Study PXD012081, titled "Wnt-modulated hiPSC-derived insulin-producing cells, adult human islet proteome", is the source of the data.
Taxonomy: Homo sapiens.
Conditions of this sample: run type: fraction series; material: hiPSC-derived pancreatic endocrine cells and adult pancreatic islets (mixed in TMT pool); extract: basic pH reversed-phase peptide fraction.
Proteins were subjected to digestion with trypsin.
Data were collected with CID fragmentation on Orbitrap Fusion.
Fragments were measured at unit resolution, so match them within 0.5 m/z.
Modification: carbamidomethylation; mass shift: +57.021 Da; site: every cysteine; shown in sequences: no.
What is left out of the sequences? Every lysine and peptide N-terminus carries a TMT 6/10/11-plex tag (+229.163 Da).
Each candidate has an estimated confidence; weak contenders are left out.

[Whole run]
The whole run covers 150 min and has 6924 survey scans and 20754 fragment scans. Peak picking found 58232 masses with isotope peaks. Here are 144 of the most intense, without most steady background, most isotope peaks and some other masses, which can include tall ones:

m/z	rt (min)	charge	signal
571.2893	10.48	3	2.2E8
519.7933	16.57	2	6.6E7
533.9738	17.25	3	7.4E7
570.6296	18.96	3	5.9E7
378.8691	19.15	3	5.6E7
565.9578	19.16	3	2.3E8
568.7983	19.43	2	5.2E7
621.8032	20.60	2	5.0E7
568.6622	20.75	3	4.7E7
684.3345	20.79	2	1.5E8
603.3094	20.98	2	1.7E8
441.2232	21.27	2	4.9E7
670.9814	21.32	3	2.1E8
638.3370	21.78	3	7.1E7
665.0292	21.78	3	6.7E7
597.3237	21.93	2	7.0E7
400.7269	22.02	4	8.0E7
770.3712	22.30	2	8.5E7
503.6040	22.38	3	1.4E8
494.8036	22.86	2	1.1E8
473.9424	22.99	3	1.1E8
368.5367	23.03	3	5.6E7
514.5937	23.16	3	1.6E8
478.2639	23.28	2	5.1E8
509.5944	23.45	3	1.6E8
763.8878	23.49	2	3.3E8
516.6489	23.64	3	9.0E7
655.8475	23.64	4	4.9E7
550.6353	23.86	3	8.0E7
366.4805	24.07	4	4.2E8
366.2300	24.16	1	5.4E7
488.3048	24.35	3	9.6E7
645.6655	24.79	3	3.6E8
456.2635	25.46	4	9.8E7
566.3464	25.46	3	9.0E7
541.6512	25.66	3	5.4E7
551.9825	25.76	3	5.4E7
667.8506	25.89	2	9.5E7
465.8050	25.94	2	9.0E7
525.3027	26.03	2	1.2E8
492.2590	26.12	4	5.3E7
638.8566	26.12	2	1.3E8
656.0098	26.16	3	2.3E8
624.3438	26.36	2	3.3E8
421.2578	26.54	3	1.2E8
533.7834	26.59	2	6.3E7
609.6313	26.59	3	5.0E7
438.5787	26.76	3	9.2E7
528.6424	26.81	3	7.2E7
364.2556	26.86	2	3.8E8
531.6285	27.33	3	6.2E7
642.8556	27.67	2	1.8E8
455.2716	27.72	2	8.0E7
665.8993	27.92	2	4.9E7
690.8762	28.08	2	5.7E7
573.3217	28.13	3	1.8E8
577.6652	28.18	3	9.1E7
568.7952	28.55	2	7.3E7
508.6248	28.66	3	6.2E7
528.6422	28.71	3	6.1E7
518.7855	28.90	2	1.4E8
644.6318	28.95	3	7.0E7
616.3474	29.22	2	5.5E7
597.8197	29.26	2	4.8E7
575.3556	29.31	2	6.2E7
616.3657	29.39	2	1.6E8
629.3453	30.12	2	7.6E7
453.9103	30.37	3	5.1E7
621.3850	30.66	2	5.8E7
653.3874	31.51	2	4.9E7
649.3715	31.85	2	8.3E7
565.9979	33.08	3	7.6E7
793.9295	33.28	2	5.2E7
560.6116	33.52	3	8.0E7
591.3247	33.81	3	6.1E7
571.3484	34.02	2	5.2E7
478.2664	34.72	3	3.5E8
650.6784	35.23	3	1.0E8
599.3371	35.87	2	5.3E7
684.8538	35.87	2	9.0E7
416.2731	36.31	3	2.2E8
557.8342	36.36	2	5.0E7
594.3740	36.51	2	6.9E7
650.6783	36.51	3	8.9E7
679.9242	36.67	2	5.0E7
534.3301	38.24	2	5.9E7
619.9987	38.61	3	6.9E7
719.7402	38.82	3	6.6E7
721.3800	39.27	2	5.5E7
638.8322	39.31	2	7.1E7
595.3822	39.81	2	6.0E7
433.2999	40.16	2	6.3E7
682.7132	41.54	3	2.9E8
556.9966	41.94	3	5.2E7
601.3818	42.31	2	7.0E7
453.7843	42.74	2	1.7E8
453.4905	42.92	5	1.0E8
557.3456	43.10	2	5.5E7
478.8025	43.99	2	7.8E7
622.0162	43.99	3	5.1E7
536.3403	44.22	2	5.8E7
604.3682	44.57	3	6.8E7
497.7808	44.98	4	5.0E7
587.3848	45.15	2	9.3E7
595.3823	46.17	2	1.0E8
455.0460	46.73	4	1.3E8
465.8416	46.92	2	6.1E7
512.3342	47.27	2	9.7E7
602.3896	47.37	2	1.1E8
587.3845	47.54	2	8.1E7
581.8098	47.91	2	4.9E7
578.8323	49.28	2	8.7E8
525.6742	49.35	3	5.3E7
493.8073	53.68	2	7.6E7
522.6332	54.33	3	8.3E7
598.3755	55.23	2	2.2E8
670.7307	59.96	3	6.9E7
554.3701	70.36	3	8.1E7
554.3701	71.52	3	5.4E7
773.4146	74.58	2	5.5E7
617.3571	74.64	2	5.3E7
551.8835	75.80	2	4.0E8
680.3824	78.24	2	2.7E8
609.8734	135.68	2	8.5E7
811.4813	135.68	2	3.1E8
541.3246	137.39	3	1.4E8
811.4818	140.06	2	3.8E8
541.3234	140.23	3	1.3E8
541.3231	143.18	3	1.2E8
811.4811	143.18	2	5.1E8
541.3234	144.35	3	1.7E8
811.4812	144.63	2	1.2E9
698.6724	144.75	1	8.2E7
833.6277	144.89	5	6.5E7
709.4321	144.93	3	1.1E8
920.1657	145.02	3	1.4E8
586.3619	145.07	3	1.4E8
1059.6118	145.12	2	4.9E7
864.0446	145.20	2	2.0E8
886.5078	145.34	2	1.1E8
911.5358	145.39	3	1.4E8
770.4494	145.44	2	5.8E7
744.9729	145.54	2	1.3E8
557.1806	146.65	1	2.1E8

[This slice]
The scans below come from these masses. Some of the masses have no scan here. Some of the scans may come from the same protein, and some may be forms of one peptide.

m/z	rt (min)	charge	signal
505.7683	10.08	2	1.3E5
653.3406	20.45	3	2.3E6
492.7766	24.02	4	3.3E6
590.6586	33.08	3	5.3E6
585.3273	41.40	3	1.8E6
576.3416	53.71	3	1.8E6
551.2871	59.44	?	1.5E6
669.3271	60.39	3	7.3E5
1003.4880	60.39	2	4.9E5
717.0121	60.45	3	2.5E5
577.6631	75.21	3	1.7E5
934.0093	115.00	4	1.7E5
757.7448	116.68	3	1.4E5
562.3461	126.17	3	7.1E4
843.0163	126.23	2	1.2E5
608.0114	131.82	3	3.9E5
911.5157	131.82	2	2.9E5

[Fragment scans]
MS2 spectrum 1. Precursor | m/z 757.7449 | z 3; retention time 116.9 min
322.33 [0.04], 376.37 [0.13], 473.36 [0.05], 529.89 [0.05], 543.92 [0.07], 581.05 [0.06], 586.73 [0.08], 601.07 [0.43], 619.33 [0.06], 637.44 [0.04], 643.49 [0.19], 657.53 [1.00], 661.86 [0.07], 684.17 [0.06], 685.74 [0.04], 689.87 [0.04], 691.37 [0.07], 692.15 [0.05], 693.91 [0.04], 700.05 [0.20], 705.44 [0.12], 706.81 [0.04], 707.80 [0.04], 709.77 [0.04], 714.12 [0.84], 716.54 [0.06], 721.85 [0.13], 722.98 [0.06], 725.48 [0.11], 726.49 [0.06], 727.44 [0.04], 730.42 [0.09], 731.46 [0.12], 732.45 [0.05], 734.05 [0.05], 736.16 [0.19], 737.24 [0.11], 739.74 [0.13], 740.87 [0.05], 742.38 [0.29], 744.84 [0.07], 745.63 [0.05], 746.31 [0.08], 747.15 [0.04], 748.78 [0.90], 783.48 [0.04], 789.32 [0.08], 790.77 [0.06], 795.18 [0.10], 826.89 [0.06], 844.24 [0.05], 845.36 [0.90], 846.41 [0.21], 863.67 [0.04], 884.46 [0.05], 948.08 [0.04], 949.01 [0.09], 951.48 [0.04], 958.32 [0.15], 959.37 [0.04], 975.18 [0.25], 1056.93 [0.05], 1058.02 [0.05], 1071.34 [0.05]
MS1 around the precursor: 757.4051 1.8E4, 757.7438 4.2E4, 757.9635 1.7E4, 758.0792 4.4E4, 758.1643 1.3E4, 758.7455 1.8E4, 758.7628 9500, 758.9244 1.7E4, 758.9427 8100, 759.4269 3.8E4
Peptide candidates:
1. VFLAECHNLLPEQDK (confidence 99%)
Source protein: High affinity nerve growth factor receptor (NTRK1, P04629)
Matched peaks: 376.37 -> y1, 619.33 -> y3, 845.36 -> y5, 958.32 -> y6, 661.86 -> y9^2, 789.32 -> b5, 543.92 -> b7^2, 601.07 -> b8^2, 657.53 -> b9^2, 714.12 -> b10^2, 826.89 -> b12^2, 730.42 -> y4-18, 846.41 -> y5 iso1, 959.37 -> y6 iso1

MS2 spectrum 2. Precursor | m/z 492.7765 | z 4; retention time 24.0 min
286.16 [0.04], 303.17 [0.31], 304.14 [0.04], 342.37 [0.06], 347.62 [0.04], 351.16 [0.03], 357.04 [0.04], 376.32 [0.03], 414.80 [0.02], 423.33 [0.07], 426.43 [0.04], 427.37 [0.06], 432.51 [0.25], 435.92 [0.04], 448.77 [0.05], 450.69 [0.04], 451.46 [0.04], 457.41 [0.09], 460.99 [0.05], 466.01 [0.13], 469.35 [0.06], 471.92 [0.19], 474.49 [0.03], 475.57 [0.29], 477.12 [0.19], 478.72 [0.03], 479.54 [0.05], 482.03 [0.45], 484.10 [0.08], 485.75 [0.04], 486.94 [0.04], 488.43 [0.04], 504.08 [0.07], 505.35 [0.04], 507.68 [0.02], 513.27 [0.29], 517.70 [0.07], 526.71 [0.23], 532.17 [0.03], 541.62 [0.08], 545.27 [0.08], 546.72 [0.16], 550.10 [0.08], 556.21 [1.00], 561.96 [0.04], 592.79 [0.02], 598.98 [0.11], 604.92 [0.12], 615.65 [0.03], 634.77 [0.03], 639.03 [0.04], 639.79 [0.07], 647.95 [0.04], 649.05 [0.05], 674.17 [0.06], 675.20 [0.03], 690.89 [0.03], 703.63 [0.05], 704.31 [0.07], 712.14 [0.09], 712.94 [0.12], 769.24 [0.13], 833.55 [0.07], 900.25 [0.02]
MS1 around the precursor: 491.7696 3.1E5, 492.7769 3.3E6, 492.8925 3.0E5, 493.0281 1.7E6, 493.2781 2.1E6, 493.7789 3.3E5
Peptide candidates:
1. RLSQRPTPEELEQR (confidence 99%)
Source protein: Phosphatase and actin regulator 4 (PHACTR4, Q8IZ21)
Matched peaks: 303.17 -> y2, 545.27 -> y4, 769.24 -> b11^2, 513.27 -> b11^3, 556.21 -> b12^3, 598.98 -> b13^3, 475.57 -> b10^3 or b6-18^2

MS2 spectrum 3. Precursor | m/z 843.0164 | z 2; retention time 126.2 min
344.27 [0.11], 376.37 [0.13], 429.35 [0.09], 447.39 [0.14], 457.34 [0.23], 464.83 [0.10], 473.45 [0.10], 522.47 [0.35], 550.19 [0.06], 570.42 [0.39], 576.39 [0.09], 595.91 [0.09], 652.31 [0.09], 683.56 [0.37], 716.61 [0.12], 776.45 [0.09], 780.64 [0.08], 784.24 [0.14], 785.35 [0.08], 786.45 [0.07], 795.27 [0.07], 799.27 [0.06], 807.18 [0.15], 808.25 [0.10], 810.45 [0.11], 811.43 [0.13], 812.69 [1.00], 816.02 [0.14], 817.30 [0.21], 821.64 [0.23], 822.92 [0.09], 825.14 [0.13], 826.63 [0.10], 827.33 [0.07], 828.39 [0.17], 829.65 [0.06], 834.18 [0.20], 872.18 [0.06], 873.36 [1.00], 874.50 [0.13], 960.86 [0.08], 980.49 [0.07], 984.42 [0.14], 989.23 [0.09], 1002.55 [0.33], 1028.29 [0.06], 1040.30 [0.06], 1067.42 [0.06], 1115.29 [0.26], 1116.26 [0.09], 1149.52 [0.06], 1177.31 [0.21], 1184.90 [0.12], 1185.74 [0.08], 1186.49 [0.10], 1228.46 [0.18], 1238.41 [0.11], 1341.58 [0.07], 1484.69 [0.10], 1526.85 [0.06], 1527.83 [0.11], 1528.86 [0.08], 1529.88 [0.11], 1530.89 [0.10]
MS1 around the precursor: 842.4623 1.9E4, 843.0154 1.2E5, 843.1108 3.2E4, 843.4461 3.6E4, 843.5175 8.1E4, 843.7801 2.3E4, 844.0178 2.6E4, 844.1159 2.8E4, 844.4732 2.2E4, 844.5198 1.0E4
Peptide candidates:
1. NLLLEPSLEAK (confidence 99%)
Source protein: Vacuolar protein sorting-associated protein 37A (VPS37A, Q8NEZ2)
Matched peaks: 376.37 -> y1, 447.39 -> y2, 576.39 -> y3, 776.45 -> y5, 873.36 -> y6, 1002.55 -> y7, 344.27 -> b1, 457.34 -> b2, 570.42 -> b3, 683.56 -> b4, 812.69 -> b5, 429.35 -> a2 or y2-18, 834.18 -> precursor-18^2, 874.50 -> y6 iso1

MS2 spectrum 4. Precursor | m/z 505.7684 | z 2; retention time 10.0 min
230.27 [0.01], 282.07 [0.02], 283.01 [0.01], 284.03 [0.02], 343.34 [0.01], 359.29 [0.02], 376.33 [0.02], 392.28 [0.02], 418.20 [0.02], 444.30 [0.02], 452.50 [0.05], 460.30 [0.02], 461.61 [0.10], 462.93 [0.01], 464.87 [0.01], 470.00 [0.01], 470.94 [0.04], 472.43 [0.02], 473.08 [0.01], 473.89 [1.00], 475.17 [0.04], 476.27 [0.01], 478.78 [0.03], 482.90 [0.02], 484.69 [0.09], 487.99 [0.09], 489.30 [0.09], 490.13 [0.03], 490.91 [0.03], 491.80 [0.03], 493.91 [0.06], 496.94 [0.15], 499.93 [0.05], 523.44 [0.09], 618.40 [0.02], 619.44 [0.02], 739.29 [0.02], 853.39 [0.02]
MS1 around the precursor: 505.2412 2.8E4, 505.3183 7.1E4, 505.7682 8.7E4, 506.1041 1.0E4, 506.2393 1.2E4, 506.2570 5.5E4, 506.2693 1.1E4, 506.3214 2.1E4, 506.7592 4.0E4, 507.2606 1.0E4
Peptide candidates: no confident match

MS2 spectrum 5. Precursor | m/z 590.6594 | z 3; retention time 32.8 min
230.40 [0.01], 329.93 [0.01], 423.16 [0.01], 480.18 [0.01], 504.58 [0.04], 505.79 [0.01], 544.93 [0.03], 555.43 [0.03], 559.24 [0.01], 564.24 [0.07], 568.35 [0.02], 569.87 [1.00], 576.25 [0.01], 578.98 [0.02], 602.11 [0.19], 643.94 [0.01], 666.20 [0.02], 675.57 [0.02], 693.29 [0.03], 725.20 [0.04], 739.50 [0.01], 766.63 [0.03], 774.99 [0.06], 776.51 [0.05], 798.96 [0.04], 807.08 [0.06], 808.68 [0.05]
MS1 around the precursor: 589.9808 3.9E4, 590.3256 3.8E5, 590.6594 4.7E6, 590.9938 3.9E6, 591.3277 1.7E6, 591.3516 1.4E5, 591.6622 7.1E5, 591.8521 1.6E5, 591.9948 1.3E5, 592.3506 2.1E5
Peptide candidates:
1. VKGTNEDM[Oxidation]VFR (confidence 90%)
Source protein: EGF-like repeat and discoidin I-like domain-containing protein 3 (EDIL3, O43854)
Matched peaks: 568.35 -> y4, 602.11 -> b7^2, 675.57 -> b8^2, 725.20 -> b9^2

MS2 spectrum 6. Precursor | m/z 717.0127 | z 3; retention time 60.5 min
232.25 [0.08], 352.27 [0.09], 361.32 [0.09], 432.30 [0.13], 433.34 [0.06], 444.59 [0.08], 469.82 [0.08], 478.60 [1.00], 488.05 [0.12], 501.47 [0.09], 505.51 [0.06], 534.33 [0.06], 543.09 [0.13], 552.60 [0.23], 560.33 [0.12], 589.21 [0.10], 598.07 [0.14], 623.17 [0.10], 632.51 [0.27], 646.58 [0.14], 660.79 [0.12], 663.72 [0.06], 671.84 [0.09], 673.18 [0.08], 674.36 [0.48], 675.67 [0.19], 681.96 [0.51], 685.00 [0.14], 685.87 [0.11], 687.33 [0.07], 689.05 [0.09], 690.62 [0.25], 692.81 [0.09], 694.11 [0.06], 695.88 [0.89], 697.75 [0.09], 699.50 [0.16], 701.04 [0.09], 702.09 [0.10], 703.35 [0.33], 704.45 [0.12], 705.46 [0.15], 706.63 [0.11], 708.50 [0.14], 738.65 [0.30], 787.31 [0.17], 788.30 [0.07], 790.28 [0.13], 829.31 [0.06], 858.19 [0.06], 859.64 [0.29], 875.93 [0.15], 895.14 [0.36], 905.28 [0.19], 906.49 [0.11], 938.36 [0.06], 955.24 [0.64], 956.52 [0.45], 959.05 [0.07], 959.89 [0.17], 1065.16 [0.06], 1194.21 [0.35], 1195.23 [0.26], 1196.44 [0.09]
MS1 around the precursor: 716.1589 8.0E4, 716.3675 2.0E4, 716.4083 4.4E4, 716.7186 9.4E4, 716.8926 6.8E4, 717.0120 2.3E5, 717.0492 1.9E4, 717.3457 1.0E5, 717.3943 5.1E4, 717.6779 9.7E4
Peptide candidates:
1. ASIMASDCEPALNQAEGR (confidence 99%)
Source protein: Neurochondrin (NCDN, Q9UBB6)
Matched peaks: 232.25 -> y2, 361.32 -> y3, 432.30 -> y4, 560.33 -> y5, 674.36 -> y6, 787.31 -> y7, 858.19 -> y8, 955.24 -> y9, 478.60 -> y9^2, 623.17 -> y11^2, 703.35 -> b5, 790.28 -> b6, 905.28 -> b7, 1065.16 -> b8, 1194.21 -> b9, 598.07 -> b9^2, 646.58 -> b10^2, 681.96 -> b11^2, 738.65 -> b12^2, 859.64 -> b14^2, 895.14 -> b15^2, 959.89 -> b16^2, 938.36 -> y9-17, 543.09 -> y10^2 or y5-17, 704.45 -> b5 iso1, 788.30 -> y7 iso1, 1195.23 -> b9 iso1

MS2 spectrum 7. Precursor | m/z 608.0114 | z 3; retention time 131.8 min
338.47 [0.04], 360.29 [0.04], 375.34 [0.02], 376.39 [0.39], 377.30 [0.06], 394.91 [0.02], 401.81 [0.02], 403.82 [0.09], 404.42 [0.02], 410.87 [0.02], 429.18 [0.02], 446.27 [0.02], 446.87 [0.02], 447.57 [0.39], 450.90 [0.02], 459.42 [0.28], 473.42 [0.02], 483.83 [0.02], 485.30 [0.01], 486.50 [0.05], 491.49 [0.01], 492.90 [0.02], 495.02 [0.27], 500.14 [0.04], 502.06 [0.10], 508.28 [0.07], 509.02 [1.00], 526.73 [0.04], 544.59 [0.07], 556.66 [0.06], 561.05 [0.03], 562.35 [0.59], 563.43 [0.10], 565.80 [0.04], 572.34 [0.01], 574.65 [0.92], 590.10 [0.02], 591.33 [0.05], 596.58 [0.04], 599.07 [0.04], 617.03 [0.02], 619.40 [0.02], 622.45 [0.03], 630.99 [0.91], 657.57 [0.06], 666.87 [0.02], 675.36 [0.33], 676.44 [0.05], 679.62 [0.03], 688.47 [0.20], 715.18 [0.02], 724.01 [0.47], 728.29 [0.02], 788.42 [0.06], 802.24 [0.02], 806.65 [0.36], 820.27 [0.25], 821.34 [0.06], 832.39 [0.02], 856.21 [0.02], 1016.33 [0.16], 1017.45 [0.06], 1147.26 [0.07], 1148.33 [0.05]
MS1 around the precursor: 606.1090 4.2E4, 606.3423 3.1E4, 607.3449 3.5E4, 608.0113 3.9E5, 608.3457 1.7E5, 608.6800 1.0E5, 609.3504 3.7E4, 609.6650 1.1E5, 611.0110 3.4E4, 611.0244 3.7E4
Peptide candidates:
1. FLESNPVMIDAK (confidence 99%)
Source protein: DNA (cytosine-5)-methyltransferase 3A (DNMT3A, Q9Y6K1)
Matched peaks: 376.39 -> y1, 447.57 -> y2, 562.35 -> y3, 675.36 -> y4, 806.65 -> y5, 403.82 -> y5^2, 502.06 -> y7^2, 666.87 -> y10^2, 820.27 -> b5, 459.42 -> b6^2, 1016.33 -> b7, 509.02 -> b7^2, 574.65 -> b8^2, 630.99 -> b9^2, 788.42 -> y5-18, 591.33 -> a3, 688.47 -> b10^2 or b4-18, 563.43 -> y3 iso1, 676.44 -> y4 iso1, 821.34 -> b5 iso1, 1017.45 -> b7 iso1

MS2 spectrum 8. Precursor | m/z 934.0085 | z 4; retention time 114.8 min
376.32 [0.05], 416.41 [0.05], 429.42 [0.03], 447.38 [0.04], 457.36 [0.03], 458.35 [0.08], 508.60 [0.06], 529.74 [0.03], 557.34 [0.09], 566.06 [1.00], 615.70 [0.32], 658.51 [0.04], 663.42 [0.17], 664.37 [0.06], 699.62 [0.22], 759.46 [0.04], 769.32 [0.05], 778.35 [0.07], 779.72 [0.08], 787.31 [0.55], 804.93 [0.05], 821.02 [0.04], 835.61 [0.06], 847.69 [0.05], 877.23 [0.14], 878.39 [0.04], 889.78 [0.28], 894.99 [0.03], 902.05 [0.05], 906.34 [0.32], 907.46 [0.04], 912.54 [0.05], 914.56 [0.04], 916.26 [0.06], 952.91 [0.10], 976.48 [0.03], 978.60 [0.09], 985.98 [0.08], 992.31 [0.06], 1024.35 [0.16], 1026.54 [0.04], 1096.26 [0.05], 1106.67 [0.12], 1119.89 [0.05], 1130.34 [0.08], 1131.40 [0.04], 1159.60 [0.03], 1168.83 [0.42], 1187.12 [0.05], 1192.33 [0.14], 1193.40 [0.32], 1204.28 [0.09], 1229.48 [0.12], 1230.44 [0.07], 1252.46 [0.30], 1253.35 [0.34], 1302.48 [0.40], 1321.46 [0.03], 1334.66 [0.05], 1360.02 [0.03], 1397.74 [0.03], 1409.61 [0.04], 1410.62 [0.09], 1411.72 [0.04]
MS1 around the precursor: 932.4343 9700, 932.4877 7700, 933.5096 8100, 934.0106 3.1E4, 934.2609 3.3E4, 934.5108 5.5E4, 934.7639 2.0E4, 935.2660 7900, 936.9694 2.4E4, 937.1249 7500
Peptide candidates: unidentified

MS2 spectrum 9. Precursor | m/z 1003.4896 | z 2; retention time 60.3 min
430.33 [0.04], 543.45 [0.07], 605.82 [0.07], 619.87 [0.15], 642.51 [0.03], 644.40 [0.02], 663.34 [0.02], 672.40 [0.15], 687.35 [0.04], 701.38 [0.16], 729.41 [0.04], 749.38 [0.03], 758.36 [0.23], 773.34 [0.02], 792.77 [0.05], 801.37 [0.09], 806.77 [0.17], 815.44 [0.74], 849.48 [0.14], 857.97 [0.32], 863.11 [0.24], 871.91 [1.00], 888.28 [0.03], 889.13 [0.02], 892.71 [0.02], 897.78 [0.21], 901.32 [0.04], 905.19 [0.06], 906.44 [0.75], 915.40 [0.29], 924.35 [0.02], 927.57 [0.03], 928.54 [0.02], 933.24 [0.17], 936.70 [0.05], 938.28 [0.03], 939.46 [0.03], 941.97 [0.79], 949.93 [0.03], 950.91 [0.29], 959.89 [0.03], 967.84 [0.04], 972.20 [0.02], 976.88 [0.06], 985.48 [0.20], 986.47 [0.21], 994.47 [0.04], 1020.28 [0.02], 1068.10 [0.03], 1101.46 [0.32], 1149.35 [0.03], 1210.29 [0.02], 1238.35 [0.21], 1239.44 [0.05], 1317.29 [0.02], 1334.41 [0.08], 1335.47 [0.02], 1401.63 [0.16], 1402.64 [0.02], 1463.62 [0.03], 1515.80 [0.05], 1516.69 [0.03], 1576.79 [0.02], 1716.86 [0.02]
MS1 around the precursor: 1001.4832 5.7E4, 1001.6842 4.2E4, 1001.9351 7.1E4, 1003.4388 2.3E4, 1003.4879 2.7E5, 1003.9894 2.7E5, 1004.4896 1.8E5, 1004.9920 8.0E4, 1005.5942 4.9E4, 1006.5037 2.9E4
Peptide candidates:
1. SLLEGQEDHYNNLSAS (confidence 99%)
Source protein: Keratin, type I cytoskeletal 19 (KRT19, P08727) (or a close relative)
Matched peaks: 1020.28 -> y9, 1149.35 -> y10, 1334.41 -> y12, 1463.62 -> y13, 1576.79 -> y14, 430.33 -> b2, 543.45 -> b3, 672.40 -> b4, 729.41 -> b5, 986.47 -> b7, 1101.46 -> b8, 1238.35 -> b9, 619.87 -> b9^2, 1401.63 -> b10, 1515.80 -> b11, 758.36 -> b11^2, 815.44 -> b12^2, 871.91 -> b13^2, 915.40 -> b14^2, 950.91 -> b15^2, 888.28 -> y8-17, 1317.29 -> y12-17, 863.11 -> b13-18^2, 906.44 -> b14-18^2, 941.97 -> b15-18^2, 644.40 -> a4, 701.38 -> a5 or b10^2, 994.47 -> precursor-18^2, 1239.44 -> b9 iso1, 1335.47 -> y12 iso1, 1402.64 -> b10 iso1, 1516.69 -> b11 iso1

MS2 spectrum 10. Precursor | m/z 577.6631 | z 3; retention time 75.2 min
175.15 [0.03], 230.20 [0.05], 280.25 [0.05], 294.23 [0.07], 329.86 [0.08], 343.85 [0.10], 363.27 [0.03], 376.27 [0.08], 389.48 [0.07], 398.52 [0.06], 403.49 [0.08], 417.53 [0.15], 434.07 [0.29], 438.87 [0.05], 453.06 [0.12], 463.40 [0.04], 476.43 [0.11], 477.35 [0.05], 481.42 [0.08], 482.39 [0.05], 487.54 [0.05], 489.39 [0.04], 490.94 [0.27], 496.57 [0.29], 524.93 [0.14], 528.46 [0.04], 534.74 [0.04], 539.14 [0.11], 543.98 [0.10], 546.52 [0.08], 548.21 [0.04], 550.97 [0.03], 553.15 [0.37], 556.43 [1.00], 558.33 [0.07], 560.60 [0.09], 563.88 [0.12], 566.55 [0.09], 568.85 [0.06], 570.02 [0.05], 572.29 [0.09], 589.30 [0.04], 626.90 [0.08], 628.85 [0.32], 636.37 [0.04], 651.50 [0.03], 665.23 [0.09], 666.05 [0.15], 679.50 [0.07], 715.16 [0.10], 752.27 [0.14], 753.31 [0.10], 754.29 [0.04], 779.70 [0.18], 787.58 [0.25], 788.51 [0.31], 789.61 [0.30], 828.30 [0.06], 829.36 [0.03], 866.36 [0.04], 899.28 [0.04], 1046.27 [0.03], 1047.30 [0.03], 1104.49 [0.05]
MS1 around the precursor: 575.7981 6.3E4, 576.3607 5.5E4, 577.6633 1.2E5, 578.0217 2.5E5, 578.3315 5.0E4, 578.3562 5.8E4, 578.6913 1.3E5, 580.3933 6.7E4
Peptide candidates:
1. NHVSQAIYLLTSR (confidence 99%)
Source protein: Protein rogdi homolog (ROGDI, Q9GZN7)
Matched peaks: 175.15 -> y1, 363.27 -> y3, 589.30 -> y5, 752.27 -> y6, 343.85 -> b1, 866.36 -> b6, 434.07 -> b6^2, 628.85 -> b9^2, 453.06 -> a2, 481.42 -> b7-18^2 or b2, 572.29 -> y5-17 or b8^2

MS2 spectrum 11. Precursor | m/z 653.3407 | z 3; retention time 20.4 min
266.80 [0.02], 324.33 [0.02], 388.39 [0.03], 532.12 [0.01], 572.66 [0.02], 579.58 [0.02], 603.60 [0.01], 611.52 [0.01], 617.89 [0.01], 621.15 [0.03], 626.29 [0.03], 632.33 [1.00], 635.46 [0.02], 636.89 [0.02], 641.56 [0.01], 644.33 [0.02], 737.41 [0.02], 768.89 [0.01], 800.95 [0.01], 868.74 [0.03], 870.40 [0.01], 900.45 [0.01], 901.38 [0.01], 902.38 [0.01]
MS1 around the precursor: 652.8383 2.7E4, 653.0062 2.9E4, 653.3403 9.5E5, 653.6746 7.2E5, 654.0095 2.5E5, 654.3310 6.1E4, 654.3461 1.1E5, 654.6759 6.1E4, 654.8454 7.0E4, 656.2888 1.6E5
Peptide candidates:
1. SQYEVM[Oxidation]AEQN[Deamidated]RK (confidence 40%)
Source protein: Keratin, type I cytoskeletal 19 (KRT19, P08727) (or a close relative), if the peptide is right
Matched peaks: 388.39 -> y4^2

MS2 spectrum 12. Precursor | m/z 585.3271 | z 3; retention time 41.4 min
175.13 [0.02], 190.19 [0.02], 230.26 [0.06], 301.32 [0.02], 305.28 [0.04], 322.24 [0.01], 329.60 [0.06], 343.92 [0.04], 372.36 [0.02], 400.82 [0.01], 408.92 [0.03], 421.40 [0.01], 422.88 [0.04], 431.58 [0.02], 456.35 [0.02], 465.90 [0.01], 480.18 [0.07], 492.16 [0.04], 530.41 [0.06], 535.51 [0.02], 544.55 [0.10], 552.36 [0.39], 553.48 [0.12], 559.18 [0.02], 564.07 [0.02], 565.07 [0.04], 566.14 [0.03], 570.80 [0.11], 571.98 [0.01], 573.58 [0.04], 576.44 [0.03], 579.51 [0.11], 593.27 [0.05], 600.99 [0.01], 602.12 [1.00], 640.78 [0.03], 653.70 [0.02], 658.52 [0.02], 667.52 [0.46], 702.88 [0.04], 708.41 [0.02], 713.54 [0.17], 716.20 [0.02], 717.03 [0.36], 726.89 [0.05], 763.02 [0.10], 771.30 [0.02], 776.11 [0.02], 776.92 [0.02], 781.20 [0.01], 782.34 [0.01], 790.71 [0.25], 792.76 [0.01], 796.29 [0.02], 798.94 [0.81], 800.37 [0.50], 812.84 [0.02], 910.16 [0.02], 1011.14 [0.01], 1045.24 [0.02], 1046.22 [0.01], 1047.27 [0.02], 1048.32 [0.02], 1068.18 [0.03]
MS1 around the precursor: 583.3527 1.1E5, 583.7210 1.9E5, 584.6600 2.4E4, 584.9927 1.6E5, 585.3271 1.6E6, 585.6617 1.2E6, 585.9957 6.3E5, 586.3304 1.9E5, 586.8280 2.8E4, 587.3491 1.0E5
Relative to scan 5, this peptide measures about 16.00 Da lighter. The peaks in common include scan 5's b7^2. Shifted by that mass, divided by the ion's charge: scan 5's b9^2 to 717.03, y4 to 552.36.
Peptide candidates:
1. VKGTNEDMVFR (confidence 99%)
Source protein: EGF-like repeat and discoidin I-like domain-containing protein 3 (EDIL3, O43854)
Matched peaks: 175.13 -> y1, 552.36 -> y4, 713.54 -> y10^2, 343.92 -> b2^2, 372.36 -> b3^2, 480.18 -> b5^2, 544.55 -> b6^2, 602.12 -> b7^2, 717.03 -> b9^2, 790.71 -> b10^2, 305.28 -> y2-17, 301.32 -> a1, 667.52 -> y5 or b8^2, 579.51 -> precursor-18^3, 553.48 -> y4 iso1

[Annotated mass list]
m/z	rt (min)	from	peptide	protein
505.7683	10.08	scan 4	not assigned	-
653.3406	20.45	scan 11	SQYEVM[Oxidation]AEQN[Deamidated]RK (only a guess)	KRT19 (or a close relative), if the peptide is right
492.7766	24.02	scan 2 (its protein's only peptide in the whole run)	RLSQRPTPEELEQR	PHACTR4 (rests on one peptide)
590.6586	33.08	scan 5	VKGTNEDM[Oxidation]VFR	EDIL3
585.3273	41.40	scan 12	VKGTNEDMVFR	EDIL3
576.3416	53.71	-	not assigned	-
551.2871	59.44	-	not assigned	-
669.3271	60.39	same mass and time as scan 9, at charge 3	SLLEGQEDHYNNLSAS	KRT19 (or a close relative)
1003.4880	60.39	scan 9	SLLEGQEDHYNNLSAS	KRT19 (or a close relative)
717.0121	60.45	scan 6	ASIMASDCEPALNQAEGR	NCDN
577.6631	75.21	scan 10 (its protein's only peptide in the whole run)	NHVSQAIYLLTSR	ROGDI (rests on one peptide)
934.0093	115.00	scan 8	not assigned	-
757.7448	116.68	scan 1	VFLAECHNLLPEQDK	NTRK1
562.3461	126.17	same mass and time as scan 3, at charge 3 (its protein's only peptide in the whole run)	NLLLEPSLEAK	VPS37A (rests on one peptide)
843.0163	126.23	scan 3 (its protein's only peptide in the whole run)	NLLLEPSLEAK	VPS37A (rests on one peptide)
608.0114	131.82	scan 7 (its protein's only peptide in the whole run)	FLESNPVMIDAK	DNMT3A (rests on one peptide)
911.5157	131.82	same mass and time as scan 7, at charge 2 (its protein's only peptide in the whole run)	FLESNPVMIDAK	DNMT3A (rests on one peptide)